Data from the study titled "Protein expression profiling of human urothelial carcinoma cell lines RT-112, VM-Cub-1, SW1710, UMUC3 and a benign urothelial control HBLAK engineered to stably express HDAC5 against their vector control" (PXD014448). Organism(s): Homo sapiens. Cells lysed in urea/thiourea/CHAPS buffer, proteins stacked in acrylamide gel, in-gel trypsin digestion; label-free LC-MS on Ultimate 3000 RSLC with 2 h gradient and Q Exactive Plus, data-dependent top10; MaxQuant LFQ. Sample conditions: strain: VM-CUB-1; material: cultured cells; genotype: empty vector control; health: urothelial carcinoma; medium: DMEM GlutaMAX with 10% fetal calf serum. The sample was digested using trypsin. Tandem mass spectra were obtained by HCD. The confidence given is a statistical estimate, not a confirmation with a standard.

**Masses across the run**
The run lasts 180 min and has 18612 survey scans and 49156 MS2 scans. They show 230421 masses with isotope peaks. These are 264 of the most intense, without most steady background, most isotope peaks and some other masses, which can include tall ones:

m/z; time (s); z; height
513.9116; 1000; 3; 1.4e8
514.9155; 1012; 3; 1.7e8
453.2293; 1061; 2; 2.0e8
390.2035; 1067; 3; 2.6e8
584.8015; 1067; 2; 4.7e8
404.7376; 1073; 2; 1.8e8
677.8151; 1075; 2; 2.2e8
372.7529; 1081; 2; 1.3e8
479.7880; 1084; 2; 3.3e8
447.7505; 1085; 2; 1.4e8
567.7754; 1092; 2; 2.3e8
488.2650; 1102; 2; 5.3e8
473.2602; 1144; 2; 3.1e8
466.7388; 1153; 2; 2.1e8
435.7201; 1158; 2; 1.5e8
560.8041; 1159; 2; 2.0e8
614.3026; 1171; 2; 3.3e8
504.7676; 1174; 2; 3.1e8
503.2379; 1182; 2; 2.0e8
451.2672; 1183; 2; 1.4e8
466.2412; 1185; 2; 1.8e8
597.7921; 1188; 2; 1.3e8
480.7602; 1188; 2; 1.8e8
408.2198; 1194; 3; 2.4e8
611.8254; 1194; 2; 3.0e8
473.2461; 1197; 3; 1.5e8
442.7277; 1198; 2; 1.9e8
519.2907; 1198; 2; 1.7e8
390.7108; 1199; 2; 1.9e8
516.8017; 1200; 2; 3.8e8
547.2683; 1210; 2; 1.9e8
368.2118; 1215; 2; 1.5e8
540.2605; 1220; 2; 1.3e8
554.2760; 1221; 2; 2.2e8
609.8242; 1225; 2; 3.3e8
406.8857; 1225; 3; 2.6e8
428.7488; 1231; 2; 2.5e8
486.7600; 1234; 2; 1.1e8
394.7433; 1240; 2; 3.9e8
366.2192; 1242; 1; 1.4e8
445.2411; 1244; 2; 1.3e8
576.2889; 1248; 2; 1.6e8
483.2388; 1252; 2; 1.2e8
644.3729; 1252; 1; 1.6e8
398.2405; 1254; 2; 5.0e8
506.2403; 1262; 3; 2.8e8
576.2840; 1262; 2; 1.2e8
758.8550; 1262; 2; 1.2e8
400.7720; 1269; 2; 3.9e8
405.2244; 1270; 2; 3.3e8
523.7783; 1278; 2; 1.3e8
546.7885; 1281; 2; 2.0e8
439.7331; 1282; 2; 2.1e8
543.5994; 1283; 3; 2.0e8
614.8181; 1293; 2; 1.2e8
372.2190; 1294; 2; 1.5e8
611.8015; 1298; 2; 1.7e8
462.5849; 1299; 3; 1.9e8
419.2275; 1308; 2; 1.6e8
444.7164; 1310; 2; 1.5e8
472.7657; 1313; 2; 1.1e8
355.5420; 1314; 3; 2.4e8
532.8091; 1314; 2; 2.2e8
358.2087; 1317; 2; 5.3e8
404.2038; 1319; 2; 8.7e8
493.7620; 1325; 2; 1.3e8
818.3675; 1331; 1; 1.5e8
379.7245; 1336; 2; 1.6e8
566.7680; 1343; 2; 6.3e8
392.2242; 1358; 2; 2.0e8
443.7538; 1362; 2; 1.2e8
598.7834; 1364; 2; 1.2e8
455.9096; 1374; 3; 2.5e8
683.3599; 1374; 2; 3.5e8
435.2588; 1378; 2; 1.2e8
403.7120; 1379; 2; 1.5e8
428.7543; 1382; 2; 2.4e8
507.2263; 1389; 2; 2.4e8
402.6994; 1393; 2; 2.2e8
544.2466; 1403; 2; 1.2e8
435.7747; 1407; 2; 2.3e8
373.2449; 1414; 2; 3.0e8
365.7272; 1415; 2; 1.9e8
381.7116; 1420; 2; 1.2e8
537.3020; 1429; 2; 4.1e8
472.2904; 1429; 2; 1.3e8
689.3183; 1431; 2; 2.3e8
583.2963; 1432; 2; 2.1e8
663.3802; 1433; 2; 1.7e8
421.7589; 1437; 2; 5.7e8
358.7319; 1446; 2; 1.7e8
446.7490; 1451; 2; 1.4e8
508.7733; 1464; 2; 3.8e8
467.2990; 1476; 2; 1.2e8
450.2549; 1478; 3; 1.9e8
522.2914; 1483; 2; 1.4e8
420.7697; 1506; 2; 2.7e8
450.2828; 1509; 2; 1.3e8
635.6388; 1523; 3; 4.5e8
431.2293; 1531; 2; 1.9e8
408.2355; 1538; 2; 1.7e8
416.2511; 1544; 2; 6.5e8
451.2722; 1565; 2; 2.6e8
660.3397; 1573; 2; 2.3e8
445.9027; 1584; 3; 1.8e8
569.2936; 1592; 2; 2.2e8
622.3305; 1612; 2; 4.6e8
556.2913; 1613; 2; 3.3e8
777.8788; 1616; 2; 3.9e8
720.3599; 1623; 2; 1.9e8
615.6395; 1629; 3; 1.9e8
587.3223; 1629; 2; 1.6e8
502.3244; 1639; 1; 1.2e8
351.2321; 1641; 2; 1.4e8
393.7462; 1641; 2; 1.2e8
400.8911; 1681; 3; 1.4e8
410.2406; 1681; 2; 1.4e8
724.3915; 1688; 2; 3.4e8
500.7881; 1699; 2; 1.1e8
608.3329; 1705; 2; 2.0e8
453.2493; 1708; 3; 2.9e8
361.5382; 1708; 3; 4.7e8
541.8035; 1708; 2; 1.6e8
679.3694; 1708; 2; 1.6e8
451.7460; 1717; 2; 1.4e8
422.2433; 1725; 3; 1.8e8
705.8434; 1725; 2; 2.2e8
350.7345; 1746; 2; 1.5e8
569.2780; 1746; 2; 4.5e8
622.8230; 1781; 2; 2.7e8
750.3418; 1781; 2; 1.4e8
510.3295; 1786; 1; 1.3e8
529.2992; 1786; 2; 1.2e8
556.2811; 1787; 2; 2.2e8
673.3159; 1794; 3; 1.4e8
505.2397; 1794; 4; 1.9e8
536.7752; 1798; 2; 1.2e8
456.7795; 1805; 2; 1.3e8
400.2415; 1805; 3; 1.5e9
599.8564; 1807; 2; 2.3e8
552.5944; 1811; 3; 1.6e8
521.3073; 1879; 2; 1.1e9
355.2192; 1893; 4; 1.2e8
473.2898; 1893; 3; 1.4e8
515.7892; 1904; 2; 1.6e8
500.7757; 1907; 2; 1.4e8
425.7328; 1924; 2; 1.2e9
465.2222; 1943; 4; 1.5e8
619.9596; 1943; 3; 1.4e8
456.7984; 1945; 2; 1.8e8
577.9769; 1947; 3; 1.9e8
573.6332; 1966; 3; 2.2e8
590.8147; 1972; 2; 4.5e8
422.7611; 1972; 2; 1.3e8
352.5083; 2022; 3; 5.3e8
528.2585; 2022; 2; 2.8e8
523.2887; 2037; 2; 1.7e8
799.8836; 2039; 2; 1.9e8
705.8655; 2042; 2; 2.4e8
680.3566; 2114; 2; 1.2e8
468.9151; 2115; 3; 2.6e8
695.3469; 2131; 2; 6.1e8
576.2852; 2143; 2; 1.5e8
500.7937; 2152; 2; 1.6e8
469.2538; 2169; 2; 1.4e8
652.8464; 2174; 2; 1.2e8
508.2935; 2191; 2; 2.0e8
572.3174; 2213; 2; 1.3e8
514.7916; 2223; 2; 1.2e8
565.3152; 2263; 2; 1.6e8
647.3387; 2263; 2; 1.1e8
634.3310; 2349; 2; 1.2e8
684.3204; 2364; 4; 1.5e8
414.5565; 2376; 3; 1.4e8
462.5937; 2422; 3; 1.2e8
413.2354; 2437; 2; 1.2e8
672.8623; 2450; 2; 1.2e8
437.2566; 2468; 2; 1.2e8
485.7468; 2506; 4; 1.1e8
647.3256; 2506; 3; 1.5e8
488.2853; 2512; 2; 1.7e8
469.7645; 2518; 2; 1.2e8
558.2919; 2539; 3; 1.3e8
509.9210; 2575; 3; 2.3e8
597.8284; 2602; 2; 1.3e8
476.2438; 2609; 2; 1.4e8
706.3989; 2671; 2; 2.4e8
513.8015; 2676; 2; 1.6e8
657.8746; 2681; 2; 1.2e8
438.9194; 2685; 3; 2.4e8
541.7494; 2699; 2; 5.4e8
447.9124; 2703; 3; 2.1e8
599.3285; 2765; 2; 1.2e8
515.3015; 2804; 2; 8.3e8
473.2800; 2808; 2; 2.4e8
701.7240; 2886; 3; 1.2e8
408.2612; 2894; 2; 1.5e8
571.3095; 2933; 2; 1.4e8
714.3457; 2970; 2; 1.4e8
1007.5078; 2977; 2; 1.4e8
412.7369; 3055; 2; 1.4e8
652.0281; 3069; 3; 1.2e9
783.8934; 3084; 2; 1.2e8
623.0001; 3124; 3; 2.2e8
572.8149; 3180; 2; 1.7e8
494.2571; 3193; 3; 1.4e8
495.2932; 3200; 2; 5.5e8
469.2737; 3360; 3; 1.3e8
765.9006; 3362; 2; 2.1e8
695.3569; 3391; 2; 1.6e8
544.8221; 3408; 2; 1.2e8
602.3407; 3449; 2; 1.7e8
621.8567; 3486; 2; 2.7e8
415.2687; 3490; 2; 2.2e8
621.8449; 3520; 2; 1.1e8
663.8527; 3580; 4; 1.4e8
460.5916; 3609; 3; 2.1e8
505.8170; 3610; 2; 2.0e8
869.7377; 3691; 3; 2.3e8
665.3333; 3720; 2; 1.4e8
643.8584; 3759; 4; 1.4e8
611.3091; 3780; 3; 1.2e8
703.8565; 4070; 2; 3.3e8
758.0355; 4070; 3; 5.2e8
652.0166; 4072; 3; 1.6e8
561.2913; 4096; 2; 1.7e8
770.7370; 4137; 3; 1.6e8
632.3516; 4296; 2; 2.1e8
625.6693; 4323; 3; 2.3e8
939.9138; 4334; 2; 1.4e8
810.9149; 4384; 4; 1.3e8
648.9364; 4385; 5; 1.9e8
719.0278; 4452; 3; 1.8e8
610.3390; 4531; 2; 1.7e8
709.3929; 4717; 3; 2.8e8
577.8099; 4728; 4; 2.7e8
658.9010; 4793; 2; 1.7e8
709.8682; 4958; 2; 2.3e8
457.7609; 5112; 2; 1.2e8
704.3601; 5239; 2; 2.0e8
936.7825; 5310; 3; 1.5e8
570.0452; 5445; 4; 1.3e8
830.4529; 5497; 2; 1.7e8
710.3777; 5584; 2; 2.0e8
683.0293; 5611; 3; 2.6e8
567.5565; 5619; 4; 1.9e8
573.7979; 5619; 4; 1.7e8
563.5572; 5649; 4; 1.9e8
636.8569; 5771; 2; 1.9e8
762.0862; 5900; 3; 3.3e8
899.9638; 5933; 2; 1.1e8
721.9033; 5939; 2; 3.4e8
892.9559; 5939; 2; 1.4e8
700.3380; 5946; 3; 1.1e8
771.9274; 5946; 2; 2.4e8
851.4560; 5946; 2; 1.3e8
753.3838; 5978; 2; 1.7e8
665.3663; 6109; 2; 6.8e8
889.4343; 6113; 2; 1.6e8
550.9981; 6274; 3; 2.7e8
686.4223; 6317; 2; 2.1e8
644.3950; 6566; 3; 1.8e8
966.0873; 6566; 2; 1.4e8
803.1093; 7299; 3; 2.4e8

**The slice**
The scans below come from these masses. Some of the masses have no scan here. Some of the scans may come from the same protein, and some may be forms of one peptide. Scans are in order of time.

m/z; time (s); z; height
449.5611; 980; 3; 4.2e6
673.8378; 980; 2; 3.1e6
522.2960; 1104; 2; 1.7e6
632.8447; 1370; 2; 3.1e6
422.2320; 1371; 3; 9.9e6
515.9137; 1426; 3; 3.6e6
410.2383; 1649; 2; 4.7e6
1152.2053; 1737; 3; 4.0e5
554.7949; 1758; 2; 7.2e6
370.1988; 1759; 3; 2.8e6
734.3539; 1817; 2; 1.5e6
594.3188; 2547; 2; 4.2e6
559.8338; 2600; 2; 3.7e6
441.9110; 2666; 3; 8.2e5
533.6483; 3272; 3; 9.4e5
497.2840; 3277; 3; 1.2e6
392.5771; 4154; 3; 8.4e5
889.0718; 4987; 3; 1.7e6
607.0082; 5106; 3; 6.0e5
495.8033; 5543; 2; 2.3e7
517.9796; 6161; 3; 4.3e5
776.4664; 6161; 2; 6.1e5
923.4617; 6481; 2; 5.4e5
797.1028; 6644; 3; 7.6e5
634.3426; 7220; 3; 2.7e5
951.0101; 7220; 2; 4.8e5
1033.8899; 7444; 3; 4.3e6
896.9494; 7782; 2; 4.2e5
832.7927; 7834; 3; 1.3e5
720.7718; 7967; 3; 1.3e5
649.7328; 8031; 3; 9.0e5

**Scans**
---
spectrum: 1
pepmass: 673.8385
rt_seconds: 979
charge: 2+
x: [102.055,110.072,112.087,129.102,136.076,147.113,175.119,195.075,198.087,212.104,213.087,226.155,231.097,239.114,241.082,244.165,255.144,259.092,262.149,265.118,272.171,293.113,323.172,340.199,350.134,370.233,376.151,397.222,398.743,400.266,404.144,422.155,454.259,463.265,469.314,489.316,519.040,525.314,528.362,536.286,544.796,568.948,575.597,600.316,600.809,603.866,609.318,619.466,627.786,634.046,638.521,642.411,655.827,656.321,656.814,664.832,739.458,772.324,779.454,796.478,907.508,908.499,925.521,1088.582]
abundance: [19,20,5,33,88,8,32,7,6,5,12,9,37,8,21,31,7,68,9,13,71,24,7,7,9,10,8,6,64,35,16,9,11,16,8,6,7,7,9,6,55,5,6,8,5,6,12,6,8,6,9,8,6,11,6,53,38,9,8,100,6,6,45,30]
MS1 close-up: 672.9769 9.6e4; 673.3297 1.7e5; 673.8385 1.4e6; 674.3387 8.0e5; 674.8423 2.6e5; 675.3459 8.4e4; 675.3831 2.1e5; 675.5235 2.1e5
Proposed sequence: EEYEGPNKKPR
Confidence: almost certain
Alternative assignments: -
Peak annotations:
ion	m/z
a1	102.055
imm. R-NH3	112.087
imm. Y	136.076
y1	175.119
internal PN	212.104
internal KP	226.155
a2	231.097
b2-H2O	241.082
y2-NH3	255.144
b2	259.092
internal EY-CO	265.118
y2	272.171
internal EY	293.113
internal PNK	340.199
internal YEG	350.134
y6^2	370.233
internal GPNK	397.222
y7^2	398.743
y3	400.266
b3-H2O	404.144
b3	422.155
y8-H2O^2	454.259
y8^2	463.265
y4	528.362
y9-NH3^2	536.286
y9^2	544.796
y10-H2O^2	600.316
y10-NH3^2	600.809
y10^2	609.318
y5	642.411
prec-H2O^2	664.832
y6	739.458
y7-NH3	779.454
y7	796.478
y8-H2O	907.508
y8-NH3	908.499
y8	925.521
y9	1088.582

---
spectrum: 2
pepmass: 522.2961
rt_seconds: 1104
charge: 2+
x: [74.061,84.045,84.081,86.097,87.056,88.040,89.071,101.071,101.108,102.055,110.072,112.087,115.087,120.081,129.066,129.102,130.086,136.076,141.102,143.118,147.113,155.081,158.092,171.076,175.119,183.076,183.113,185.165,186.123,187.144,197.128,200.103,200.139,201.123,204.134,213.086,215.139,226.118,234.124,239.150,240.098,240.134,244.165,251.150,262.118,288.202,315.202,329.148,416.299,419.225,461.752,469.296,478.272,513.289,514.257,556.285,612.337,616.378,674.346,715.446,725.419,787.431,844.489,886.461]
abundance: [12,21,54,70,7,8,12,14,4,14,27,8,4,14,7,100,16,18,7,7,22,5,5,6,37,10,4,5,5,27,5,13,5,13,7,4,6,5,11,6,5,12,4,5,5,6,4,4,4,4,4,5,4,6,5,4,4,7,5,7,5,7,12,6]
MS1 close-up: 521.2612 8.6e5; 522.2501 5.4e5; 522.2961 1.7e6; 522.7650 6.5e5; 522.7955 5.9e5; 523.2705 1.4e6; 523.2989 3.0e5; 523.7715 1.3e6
Proposed sequence: AQEVAELKR
Confidence: more likely than not
Alternative assignments: -
Peak annotations:
ion	m/z
imm. E-H2O	84.045
imm. K-NH3	84.081
imm. L/I	86.097
imm. Q	101.071
imm. K	101.108
imm. E	102.055
imm. R-NH3	112.087
y1-NH3	158.092
y1	175.119
b2-NH3	183.076
b2	200.103
b3	329.148
y3	416.299
prec-H2O^2	513.289
y5	616.378
y6	715.446
y7	844.489

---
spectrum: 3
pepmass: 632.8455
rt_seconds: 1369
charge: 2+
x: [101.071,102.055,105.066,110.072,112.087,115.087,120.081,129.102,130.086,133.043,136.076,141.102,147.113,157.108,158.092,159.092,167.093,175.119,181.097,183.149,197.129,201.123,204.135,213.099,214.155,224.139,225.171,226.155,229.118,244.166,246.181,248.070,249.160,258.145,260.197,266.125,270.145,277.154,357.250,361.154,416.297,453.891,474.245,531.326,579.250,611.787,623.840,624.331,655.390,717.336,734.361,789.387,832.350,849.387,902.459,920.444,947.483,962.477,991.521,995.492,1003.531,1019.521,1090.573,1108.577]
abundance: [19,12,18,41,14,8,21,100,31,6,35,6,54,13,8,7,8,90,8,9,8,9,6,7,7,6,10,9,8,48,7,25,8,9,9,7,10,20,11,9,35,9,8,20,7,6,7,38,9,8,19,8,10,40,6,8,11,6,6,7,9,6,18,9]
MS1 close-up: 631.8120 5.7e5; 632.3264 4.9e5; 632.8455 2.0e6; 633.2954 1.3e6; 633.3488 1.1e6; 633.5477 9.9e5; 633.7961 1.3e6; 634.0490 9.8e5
Proposed sequence: RLYWDDLKR
Confidence: almost certain
Alternative assignments: -
Peak annotations:
ion	m/z
imm. R-NH3	112.087
imm. Y	136.076
y1-H2O	157.108
y1-NH3	158.092
imm. W	159.092
y1	175.119
y3	416.297
y4	531.326
prec-H2O^2	623.840
prec-NH3^2	624.331
b5-NH3	717.336
b5	734.361
b6	849.387
b7	962.477
y7	995.492
b8	1090.573
y8	1108.577

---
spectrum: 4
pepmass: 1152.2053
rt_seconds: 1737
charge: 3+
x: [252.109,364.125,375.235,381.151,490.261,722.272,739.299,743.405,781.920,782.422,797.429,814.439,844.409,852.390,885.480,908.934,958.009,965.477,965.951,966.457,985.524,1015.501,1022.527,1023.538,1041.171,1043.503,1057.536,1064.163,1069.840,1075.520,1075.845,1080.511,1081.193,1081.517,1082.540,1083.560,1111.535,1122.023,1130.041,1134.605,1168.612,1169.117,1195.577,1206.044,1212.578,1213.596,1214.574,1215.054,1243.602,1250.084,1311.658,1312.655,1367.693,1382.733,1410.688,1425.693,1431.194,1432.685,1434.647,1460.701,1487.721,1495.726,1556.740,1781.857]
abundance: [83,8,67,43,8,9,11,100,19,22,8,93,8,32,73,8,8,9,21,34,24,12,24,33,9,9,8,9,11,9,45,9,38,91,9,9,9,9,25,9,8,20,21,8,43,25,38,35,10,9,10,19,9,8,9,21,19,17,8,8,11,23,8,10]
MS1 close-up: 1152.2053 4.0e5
Proposed sequence: KN[+0.9840]HEEEM[+15.9949]NALRGQVGGDVNVEMDAAPGVDLSR
Confidence: less likely
Alternative assignments: KNHEEEM[+15.9949]N[+0.9840]ALRGQVGGDVNVEMDAAPGVDLSR (less likely); KNHEEEMNALRGQVGGDVNVEM[+15.9949]DAAPGVDLSR with an M+1 precursor (less likely); KNHEEEM[+15.9949]NALRGQVGGDVNVEMDAAPGVDLSR with an M+1 precursor (less likely)
Peak annotations for the first candidate:
ion	m/z
y3	375.235
y4	490.261
y7	743.405
y8-NH3	797.429
y8	814.439
y16^2	844.409
y9	885.480
y21^2	1043.503
y24^2	1213.596

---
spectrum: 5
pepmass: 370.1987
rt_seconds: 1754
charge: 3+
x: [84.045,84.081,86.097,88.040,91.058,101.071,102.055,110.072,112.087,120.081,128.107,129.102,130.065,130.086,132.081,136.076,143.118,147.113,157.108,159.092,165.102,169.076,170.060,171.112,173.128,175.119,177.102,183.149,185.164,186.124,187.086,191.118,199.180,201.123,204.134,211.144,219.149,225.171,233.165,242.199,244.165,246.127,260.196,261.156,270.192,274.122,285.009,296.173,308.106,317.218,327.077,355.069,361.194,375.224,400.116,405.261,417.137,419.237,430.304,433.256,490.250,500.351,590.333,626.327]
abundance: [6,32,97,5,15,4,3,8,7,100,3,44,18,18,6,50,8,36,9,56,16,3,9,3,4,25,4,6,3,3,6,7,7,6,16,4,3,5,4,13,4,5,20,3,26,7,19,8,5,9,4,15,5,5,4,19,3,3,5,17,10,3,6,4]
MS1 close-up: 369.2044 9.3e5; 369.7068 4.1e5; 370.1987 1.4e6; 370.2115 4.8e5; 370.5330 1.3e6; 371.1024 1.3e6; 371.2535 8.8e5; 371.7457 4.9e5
Proposed sequence: RLYWDDLK
Confidence: almost certain
Alternative assignments: -
Peak annotations:
ion	m/z
imm. K-NH3	84.081
imm. L/I	86.097
imm. D	88.040
imm. R-NH3	112.087
y1-H2O	129.102
y1-NH3	130.086
imm. Y	136.076
y1	147.113
imm. W	159.092
a2	242.199
y2	260.196
b2	270.192
y3	375.224
a3	405.261
internal WDD	417.137
b3	433.256
y4	490.250

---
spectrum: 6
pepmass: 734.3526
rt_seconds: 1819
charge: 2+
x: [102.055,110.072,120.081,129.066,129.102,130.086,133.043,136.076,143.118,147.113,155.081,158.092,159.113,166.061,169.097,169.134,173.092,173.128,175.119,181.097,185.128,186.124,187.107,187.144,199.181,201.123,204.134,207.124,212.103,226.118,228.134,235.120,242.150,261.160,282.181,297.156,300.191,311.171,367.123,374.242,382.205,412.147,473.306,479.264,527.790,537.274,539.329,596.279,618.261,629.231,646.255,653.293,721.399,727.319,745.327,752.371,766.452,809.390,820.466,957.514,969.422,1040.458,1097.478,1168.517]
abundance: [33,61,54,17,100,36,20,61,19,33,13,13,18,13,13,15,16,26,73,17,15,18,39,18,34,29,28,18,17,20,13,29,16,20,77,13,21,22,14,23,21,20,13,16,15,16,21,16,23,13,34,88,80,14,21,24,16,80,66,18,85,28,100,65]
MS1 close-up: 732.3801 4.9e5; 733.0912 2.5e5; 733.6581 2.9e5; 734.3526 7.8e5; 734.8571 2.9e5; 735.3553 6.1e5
Proposed sequence: unknown

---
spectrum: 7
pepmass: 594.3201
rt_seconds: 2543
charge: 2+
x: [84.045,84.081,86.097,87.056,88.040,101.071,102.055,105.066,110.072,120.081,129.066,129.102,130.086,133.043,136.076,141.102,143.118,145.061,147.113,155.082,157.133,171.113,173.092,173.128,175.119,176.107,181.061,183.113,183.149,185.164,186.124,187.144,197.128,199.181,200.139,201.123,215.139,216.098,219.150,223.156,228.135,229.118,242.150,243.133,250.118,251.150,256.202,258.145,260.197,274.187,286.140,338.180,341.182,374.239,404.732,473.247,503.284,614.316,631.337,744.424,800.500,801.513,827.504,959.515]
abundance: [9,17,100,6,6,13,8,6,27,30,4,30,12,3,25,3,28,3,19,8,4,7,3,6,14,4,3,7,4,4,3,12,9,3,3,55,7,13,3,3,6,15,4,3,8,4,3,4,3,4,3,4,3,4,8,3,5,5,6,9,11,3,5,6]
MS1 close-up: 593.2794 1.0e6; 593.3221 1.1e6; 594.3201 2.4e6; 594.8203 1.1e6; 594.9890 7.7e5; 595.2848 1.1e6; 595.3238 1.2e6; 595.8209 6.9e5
Proposed sequence: DLSQLQENLK
Confidence: almost certain
Alternative assignments: -
Peak annotations:
ion	m/z
imm. E-H2O	84.045
imm. K-NH3	84.081
imm. L/I	86.097
imm. N	87.056
a1	88.040
imm. Q	101.071
imm. E	102.055
y1-H2O	129.102
y1-NH3	130.086
y1	147.113
a2	201.123
b2	229.118
y2	260.197
y3	374.239
y4	503.284
y5-NH3	614.316
y5	631.337
y6	744.424
y8	959.515

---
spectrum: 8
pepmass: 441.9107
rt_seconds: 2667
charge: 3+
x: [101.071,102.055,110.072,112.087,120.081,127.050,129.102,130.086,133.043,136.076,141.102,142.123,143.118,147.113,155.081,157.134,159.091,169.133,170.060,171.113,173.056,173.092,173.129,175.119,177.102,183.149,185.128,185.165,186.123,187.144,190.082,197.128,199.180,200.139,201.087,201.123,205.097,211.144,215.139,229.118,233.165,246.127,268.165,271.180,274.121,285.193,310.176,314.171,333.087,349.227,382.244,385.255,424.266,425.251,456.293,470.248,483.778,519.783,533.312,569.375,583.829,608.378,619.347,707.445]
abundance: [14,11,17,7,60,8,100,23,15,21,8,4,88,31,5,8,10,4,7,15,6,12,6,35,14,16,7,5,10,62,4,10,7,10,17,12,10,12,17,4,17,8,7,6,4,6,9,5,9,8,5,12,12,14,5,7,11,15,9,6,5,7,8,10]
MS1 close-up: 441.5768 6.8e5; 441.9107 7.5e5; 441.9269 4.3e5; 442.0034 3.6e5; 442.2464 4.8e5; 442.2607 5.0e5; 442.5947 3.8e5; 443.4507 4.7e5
Proposed sequence: REVEIQSH[+57.0215]LR
Confidence: less likely
Alternative assignments: [+57.0215]-REVEIQSHLR (less likely)
The peaks do not settle the modification site.
Peak annotations for the first candidate:
ion	m/z
imm. Q	101.071
imm. E	102.055
imm. H	110.072
imm. R-NH3	112.087
y1	175.119
y2-NH3	271.180
b5^2	314.171
y7^2	470.248
y8^2	519.783

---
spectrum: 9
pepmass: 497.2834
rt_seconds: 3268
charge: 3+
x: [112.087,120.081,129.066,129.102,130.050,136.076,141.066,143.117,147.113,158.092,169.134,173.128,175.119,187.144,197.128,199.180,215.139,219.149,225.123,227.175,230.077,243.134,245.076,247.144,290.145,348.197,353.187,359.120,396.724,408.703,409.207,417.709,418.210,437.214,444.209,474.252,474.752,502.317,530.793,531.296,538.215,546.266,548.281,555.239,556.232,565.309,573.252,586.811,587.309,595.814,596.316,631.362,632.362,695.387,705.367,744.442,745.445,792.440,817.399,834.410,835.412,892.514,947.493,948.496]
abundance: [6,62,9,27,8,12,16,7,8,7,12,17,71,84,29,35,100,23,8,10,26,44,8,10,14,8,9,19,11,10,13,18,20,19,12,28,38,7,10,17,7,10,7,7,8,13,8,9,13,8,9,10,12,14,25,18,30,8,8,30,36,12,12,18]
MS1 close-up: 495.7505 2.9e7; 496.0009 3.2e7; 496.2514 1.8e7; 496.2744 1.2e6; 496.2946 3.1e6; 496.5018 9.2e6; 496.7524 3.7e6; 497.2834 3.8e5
Proposed sequence: unidentified

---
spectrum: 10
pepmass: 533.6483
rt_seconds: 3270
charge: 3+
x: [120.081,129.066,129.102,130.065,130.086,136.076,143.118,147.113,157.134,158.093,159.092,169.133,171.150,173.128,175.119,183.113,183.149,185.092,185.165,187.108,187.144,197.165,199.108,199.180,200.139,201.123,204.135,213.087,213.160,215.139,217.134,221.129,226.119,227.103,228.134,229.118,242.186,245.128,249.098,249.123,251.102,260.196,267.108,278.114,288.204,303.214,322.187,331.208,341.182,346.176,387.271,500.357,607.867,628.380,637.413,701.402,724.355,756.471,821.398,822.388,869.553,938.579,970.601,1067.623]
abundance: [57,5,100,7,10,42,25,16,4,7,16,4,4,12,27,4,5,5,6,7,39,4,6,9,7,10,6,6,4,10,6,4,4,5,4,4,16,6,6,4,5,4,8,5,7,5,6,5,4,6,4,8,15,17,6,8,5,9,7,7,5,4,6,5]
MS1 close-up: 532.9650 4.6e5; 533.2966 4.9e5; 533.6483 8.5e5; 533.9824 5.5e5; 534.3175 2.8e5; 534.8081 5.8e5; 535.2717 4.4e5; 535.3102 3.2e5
Proposed sequence: [+57.0215]-VLDPFTIKPLDRK
Confidence: more likely than not
Alternative assignments: VLD[+57.0215]PFTIKPLDRK (less likely)
The peaks do not settle the modification site.
Peak annotations for the first candidate:
ion	m/z
imm. F	120.081
a1	129.102
y1-NH3	130.086
y1	147.113
a2	242.186
y2	303.214
internal PFT	346.176
y10^2	607.867
y5	628.380
y6	756.471
y7	869.553
y8	970.601

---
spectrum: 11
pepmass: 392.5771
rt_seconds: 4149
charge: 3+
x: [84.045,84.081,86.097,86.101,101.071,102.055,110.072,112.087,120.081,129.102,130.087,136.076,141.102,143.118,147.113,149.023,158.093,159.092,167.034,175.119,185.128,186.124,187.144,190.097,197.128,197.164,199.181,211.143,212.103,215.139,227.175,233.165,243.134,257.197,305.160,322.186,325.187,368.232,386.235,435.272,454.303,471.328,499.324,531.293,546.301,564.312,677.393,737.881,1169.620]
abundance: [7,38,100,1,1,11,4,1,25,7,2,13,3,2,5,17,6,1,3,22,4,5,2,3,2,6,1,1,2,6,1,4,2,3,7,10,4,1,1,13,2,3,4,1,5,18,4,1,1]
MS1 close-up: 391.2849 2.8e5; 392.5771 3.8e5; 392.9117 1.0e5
Proposed sequence: [+57.0215]-KVTILELFR
Confidence: about even
Alternative assignments: K[+57.0215]VTILELFR (less likely)
The peaks do not settle the modification site.
Peak annotations for the first candidate:
ion	m/z
imm. E-H2O	84.045
imm. K-NH3	84.081
imm. L/I	86.097
imm. E	102.055
imm. R-NH3	112.087
imm. F	120.081
y1-NH3	158.093
y1	175.119
b1	186.124
internal TI-CO	187.144
internal TI-H2O	197.128
internal IL-CO	199.181
internal TI	215.139
internal IL	227.175
internal LE	243.134
a2	257.197
y2-NH3	305.160
y2	322.186
b3-H2O	368.232
b3	386.235
y3	435.272
a4	471.328
b4	499.324
y4-H2O	546.301
y4	564.312
y5	677.393

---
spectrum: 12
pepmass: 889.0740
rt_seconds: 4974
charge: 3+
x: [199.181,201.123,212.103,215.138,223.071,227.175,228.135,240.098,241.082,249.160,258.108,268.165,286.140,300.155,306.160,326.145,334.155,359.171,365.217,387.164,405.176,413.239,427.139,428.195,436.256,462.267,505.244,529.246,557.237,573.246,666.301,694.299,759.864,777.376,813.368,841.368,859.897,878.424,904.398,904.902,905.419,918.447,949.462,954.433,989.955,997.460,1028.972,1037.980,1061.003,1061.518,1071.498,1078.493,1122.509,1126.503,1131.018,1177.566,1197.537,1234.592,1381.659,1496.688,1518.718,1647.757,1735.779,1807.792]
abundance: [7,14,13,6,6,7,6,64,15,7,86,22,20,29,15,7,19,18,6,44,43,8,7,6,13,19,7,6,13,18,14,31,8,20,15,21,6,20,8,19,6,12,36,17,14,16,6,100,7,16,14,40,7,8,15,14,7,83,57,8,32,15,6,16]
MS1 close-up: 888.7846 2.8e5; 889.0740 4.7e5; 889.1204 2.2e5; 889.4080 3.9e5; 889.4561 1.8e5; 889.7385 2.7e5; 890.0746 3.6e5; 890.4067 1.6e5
Proposed sequence: EQFWPAVC[+57.0215]EHFGVEATGEESSIR
Confidence: almost certain
Alternative assignments: -
Peak annotations:
ion	m/z
internal SI	201.123
b2-H2O	240.098
b2-NH3	241.082
b2	258.108
internal PAV	268.165
internal GVE	286.140
internal VEA	300.155
internal FW-CO	306.160
internal FW	334.155
b3-H2O	387.164
b3	405.176
internal C[+57.0215]EH	427.139
internal PAVC[+57.0215]	428.195
y4	462.267
internal PAVC[+57.0215]E	557.237
b4-H2O	573.246
internal PAVC[+57.0215]EH	694.299
y14^2	759.864
y7	777.376
y8	878.424
y16^2	904.398
y9	949.462
y19-H2O^2	1028.972
y19^2	1037.980
y10	1078.493
y20-NH3^2	1122.509
y20^2	1131.018
y11	1177.566
y12	1234.592
y13	1381.659
y14	1518.718
y15	1647.757
y16	1807.792

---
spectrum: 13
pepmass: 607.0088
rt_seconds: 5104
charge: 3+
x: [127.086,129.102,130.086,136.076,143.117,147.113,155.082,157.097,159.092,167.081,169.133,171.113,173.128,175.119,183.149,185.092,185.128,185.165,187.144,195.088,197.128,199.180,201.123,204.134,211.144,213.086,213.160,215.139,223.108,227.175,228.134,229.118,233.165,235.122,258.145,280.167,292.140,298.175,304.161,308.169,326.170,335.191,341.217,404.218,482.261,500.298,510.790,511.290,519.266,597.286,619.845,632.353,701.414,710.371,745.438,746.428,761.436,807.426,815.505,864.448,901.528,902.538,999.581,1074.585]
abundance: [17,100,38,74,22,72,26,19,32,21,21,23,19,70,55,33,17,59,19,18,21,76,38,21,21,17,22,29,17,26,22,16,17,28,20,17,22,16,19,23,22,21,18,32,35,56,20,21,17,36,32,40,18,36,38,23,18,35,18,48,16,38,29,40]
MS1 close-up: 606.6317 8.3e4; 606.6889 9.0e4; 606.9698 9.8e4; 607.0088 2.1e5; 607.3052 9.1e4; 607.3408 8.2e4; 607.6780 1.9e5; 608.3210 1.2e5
Proposed sequence: ILNPHGIPLGPLDFSTK
Confidence: almost certain
Alternative assignments: -
Peak annotations:
ion	m/z
y1-H2O	129.102
y1-NH3	130.086
y1	147.113
y3-H2O^2	159.092
a2	199.180
b2	227.175
internal PHG	292.140
b6-NH3^2	308.169
internal PLD	326.170
y3	335.191
b3	341.217
y7^2	404.218
y4	482.261
y5	597.286
b6	632.353
y6	710.371
b7	745.438
y7	807.426
y8	864.448
y10	1074.585

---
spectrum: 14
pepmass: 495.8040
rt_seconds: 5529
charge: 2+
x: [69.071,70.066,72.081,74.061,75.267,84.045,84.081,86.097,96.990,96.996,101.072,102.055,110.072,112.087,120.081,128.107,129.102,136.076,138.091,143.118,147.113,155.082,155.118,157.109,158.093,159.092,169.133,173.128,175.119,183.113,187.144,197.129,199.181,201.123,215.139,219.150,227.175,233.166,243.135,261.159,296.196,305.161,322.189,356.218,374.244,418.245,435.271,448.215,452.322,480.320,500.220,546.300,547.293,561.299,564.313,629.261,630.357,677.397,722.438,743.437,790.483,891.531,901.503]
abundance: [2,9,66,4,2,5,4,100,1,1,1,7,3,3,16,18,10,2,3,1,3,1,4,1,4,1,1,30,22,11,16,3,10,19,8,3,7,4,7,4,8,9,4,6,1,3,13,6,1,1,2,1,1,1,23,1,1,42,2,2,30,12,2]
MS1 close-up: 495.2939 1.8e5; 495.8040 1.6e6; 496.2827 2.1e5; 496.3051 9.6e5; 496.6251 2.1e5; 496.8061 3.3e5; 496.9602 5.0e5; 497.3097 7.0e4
Proposed sequence: VTILELFR
Confidence: almost certain
Alternative assignments: -
Peak annotations:
ion	m/z
imm. V	72.081
imm. T	74.061
imm. E-H2O	84.045
imm. L/I	86.097
imm. E	102.055
imm. R-NH3	112.087
imm. F	120.081
y1-H2O	157.109
y1-NH3	158.093
a2	173.128
y1	175.119
b2-H2O	183.113
internal TI-CO	187.144
internal TI-H2O	197.129
internal IL-CO	199.181
b2	201.123
internal TI	215.139
internal IL	227.175
internal LF-CO	233.166
internal LE	243.135
internal LF	261.159
b3-H2O	296.196
y2-NH3	305.161
y2	322.189
internal ILE	356.218
y3-NH3	418.245
y3	435.271
y4-H2O	546.300
y4-NH3	547.293
y4	564.313
y5	677.397
y6	790.483
y7	891.531

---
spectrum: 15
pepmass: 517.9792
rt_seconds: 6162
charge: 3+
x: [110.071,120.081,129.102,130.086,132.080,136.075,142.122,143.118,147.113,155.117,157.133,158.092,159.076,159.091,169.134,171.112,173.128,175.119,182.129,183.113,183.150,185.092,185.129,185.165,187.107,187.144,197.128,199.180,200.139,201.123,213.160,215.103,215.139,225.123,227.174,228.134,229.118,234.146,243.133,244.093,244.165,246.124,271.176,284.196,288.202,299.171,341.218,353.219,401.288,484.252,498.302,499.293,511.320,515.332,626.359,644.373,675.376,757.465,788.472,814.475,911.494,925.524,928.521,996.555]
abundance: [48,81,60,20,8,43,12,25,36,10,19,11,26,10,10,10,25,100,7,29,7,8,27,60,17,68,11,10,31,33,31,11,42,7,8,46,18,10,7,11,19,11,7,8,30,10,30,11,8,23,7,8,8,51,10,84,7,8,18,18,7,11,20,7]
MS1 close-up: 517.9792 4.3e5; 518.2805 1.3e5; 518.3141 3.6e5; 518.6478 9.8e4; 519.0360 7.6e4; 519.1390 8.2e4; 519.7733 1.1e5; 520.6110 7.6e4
Proposed sequence: IVQVALNGLENILR
Confidence: almost certain
Alternative assignments: -
Peak annotations:
ion	m/z
y1-NH3	158.092
y1	175.119
a2	185.165
b2	213.160
y2-NH3	271.176
internal VAL	284.196
y2	288.202
internal QVA	299.171
b3	341.218
y3	401.288
y4-NH3	498.302
b5	511.320
y4	515.332
y5-H2O	626.359
y5	644.373
y6	757.465
y7	814.475
y8-NH3	911.494
y8	928.521

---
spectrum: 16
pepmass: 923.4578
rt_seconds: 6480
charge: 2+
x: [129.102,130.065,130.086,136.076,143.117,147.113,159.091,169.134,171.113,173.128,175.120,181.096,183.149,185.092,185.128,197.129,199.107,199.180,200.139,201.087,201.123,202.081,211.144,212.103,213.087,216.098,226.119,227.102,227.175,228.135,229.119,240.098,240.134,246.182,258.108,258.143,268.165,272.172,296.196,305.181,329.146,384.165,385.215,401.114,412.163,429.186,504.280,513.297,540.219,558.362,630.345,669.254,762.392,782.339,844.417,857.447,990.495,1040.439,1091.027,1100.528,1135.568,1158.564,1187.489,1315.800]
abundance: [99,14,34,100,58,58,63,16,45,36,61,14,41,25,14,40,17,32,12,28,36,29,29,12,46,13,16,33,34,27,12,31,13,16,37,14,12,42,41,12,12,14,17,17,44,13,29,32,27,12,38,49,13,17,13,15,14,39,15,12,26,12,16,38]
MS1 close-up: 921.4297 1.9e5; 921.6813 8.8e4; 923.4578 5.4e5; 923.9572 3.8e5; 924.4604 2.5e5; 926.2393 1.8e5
Proposed sequence: [-17.0265]-QYHQEIEEFVSNLVK
Confidence: almost certain
Alternative assignments: -
Peak annotations:
ion	m/z
y1-H2O	129.102
y1-NH3	130.086
imm. Y	136.076
y1	147.113
y2	246.182
a3	384.165
b3	412.163
internal YHQ	429.186
b4	540.219
b5	669.254
b6	782.339
b8	1040.439
b9	1187.489

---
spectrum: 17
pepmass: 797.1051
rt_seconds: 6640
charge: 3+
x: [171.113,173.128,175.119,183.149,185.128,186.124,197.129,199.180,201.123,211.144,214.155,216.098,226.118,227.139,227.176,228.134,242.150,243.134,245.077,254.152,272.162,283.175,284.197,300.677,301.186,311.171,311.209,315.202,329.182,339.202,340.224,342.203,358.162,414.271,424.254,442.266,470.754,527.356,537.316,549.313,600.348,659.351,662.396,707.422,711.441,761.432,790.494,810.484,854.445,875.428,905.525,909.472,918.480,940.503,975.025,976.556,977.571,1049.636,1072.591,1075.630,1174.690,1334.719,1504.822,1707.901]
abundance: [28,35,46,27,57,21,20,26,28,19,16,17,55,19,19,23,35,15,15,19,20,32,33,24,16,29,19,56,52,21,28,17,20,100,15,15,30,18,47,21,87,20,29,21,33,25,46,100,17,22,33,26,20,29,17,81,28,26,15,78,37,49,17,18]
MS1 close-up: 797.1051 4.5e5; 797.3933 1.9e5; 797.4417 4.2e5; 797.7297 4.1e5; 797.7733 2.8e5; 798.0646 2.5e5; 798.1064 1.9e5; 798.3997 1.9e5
Proposed sequence: TGLGLLQDSGLC[+57.0215]VVADKLNFIR
Confidence: almost certain
Alternative assignments: -
Peak annotations:
ion	m/z
y1	175.119
internal GLG	228.134
b3-H2O	254.152
b3	272.162
internal LGL	284.197
a4	301.186
b4-H2O	311.171
b4	329.182
a5	414.271
b5-H2O	424.254
b5	442.266
y4	549.313
y11-NH3^2	659.351
y5	662.396
y6	790.494
y7	905.525
y16-NH3^2	909.472
y8	976.556
y9	1075.630
y10	1174.690
y11	1334.719
y13	1504.822

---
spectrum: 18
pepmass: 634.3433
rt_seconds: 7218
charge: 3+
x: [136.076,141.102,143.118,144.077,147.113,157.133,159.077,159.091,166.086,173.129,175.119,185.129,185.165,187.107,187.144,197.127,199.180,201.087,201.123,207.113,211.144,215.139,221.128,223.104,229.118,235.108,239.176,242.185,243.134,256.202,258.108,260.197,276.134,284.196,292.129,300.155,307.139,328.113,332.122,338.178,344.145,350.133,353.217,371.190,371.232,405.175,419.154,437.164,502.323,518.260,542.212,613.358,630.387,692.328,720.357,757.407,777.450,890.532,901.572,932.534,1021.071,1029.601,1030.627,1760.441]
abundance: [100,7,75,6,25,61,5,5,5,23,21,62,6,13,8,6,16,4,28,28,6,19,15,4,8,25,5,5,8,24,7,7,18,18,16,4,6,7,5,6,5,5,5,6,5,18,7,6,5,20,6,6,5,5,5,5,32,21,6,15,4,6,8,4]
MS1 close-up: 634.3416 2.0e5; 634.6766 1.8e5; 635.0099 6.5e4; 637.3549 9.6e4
Proposed sequence: ALVSFSDYQIFQELIK
Confidence: almost certain
Alternative assignments: -
Peak annotations:
ion	m/z
imm. Y	136.076
y1	147.113
a2	157.133
b2	185.129
internal VS	187.107
y3^2	187.144
internal SF-CO	207.113
internal EL-CO	215.139
internal SF	235.108
y2-H2O	242.185
internal EL	243.134
a3	256.202
internal QE	258.108
y2	260.197
internal FQ	276.134
b3	284.196
internal YQ	292.129
internal FSD-H2O	332.122
internal FSD	350.133
b4-H2O	353.217
internal QEL	371.190
b4	371.232
internal FQE	405.175
internal SFSD	437.164
y4	502.323
internal IFQE	518.260
y5-NH3	613.358
y5	630.387
b7	720.357
y6	777.450
y7	890.532

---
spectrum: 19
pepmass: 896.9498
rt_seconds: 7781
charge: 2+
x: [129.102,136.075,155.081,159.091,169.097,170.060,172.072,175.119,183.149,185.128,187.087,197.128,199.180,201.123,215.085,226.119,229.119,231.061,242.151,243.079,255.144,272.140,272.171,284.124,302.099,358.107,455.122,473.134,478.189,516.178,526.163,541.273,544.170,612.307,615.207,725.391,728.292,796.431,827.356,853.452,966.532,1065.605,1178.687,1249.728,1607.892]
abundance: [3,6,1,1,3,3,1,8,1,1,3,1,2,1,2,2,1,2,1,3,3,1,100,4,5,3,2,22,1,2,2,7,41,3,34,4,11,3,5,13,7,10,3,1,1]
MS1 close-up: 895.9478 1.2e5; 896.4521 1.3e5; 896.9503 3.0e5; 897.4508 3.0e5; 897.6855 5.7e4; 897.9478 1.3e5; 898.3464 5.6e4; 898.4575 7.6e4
Proposed sequence: C[+39.9949]VDDAAIVLGALAGPDPR
Confidence: more likely than not
Alternative assignments: -
Peak annotations:
ion	m/z
internal GP	155.081
y1	175.119
internal AI	185.128
a2	215.085
internal AGP	226.119
internal DD	231.061
internal LGA	242.151
b2	243.079
y2-NH3	255.144
y2	272.171
internal DDA	302.099
b3	358.107
b4-H2O	455.122
b4	473.134
a5	516.178
b5-H2O	526.163
y5	541.273
b5	544.170
y6	612.307
b6	615.207
y7	725.391
b7	728.292
y8	796.431
b8	827.356
y9	853.452
y10	966.532
y11	1065.605
y12	1178.687
y13	1249.728

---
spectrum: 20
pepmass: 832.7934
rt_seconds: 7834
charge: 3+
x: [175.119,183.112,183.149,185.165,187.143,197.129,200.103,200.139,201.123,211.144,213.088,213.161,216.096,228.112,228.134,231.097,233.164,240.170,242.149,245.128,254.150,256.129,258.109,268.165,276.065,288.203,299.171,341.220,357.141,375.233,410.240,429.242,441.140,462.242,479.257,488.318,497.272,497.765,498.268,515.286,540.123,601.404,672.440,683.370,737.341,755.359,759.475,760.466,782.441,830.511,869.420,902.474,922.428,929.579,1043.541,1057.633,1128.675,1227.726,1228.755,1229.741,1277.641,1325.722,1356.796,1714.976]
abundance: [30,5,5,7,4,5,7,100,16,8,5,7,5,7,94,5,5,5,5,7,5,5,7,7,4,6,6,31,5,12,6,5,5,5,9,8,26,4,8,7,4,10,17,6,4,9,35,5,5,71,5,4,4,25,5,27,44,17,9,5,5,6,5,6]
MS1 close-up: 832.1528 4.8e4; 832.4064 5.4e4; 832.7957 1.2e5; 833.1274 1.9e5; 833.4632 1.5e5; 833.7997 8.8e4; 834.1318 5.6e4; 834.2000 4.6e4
Proposed sequence: [+57.0215]-AVLSSPAVTEQEVAQVASAILSLR
Confidence: more likely than not
Alternative assignments: -
Peak annotations:
ion	m/z
y1	175.119
internal LS-H2O	183.112
internal VL-CO	185.165
internal AQ	200.103
a2	200.139
internal LS	201.123
internal TE-H2O	213.088
internal VL	213.161
b2	228.134
internal TE	231.097
internal SPA	256.129
internal EQ	258.109
internal PAV	268.165
y2	288.203
internal VAQ	299.171
b3	341.220
y3	375.233
b4-H2O	410.240
y4	488.318
b5-H2O	497.272
b5	515.286
y5	601.404
y6	672.440
b7	683.370
y7	759.475
b8	782.441
y8	830.511
y9	929.579
y10	1057.633
y11	1128.675
y13	1356.796

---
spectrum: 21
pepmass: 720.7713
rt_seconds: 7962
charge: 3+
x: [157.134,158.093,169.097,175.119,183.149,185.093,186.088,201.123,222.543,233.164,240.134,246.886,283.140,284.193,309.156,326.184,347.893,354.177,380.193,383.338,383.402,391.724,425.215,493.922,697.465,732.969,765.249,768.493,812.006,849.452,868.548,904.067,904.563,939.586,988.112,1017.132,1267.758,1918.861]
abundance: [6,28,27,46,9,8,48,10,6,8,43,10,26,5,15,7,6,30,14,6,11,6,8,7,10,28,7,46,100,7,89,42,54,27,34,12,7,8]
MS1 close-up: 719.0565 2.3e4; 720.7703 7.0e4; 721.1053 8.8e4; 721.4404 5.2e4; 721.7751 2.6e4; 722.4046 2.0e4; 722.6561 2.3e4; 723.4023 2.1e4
Proposed sequence: [+57.0215]-AGPAALSAAAAAALAAALLLLRR
Confidence: about even
Alternative assignments: -
Peak annotations:
ion	m/z
a2	158.093
internal PA	169.097
y1	175.119
b2	186.088
internal LS	201.123
internal PAA	240.134
b3	283.140
a4	326.184
b4	354.177
b5	425.215
y15^2	732.969
y16^2	768.493
y17^2	812.006
y18^2	868.548
y19^2	904.067
y19^2 iso1	904.563
y20^2	939.586
y21^2	988.112

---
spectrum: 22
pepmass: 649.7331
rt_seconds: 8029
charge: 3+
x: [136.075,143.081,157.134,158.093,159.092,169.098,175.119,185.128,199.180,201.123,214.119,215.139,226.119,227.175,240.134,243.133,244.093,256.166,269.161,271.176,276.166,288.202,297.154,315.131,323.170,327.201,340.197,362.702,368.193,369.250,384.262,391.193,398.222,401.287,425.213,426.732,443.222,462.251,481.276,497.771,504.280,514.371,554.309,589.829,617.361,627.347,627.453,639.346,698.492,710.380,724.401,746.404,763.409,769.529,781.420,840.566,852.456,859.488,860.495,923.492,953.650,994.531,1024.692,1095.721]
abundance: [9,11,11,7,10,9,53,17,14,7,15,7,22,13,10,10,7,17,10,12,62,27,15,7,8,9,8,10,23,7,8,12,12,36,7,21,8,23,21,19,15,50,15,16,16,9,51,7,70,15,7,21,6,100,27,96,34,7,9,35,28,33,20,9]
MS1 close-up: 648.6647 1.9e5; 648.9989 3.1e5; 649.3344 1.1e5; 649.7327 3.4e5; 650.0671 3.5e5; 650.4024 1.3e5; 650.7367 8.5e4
Proposed sequence: AGPAALSAAAAAALAAALLLLR
Confidence: almost certain
Alternative assignments: -
Peak annotations:
ion	m/z
internal AA	143.081
internal AL-CO	157.134
y1-NH3	158.093
internal PA	169.098
y1	175.119
internal AL	185.128
internal LL-CO	199.180
internal LS	201.123
internal AAA	214.119
b3	226.119
internal LL	227.175
internal PAA	240.134
internal AAL	256.166
a4	269.161
y2-NH3	271.176
y2	288.202
b4	297.154
internal AAAL	327.201
a5	340.197
b5	368.193
internal AALL	369.250
y3-NH3	384.262
y3	401.287
b6	481.276
y4	514.371
y5	627.453
b8	639.346
y6	698.492
b9	710.380
b10-H2O	763.409
y7	769.529
b10	781.420
y8	840.566
b11	852.456
b12	923.492
y9	953.650
b13	994.531
y10	1024.692
y11	1095.721
Another precursor seems to contribute: DGLNEAWADLLELIDTR [z=3] - y2 276.166, y3 391.193, y4 504.280, y5 617.361, y6 746.404, y7 859.488

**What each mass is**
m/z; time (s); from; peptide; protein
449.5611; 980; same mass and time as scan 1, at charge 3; EEYEGPNKKPR; SFPQ
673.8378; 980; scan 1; EEYEGPNKKPR; SFPQ
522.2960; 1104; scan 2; AQEVAELKR (uncertain); FTSJ3, if the peptide is right
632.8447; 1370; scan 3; RLYWDDLKR; TFRC
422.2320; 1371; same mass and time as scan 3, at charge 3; RLYWDDLKR; TFRC
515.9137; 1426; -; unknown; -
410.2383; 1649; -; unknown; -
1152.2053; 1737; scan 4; KN[+0.9840]HEEEM[+15.9949]NALRGQVGGDVNVEMDAAPGVDLSR (only a guess); KRT14 (or a close relative), a contaminant, if the peptide is right
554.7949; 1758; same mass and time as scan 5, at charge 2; RLYWDDLK; TFRC
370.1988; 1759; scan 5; RLYWDDLK; TFRC
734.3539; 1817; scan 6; unknown; -
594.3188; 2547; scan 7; DLSQLQENLK; CCAR1
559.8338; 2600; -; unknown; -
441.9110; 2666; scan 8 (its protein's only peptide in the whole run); REVEIQSH[+57.0215]LR (only a guess); AURKA, if the peptide is right (rests on one peptide)
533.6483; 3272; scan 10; [+57.0215]-VLDPFTIKPLDRK (uncertain); TKT, if the peptide is right
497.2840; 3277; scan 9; unknown; -
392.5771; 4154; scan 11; [+57.0215]-KVTILELFR (uncertain); SLC2A1, if the peptide is right
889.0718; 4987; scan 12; EQFWPAVC[+57.0215]EHFGVEATGEESSIR; POR
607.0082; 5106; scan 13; ILNPHGIPLGPLDFSTK; VRK2
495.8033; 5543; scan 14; VTILELFR; SLC2A1
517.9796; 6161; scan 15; IVQVALNGLENILR; KPNA6 (or a close relative)
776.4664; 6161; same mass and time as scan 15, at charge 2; IVQVALNGLENILR; KPNA6 (or a close relative)
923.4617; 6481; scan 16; [-17.0265]-QYHQEIEEFVSNLVK; ZCCHC8
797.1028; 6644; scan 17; TGLGLLQDSGLC[+57.0215]VVADKLNFIR; POLR1B
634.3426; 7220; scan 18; ALVSFSDYQIFQELIK; POLR1B
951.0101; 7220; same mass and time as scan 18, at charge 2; ALVSFSDYQIFQELIK; POLR1B
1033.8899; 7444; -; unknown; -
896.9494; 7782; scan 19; C[+39.9949]VDDAAIVLGALAGPDPR (uncertain); QRSL1, if the peptide is right
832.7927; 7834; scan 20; [+57.0215]-AVLSSPAVTEQEVAQVASAILSLR (uncertain); LAMB3, if the peptide is right
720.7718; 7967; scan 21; [+57.0215]-AGPAALSAAAAAALAAALLLLRR (only a guess); HTATIP2, if the peptide is right
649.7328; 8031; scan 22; AGPAALSAAAAAALAAALLLLR; HTATIP2

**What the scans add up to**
- Scans 3 and 5: 2 peptides of Transferrin receptor protein 1 (TFRC, P02786). These scans cover residues 121-129 of its 760 residues.
- Scans 17 and 18: 2 peptides of DNA-directed RNA polymerase I subunit RPA2 (POLR1B, Q9H9Y6). These scans cover residues 255-270 and 443-464 of its 1135 residues.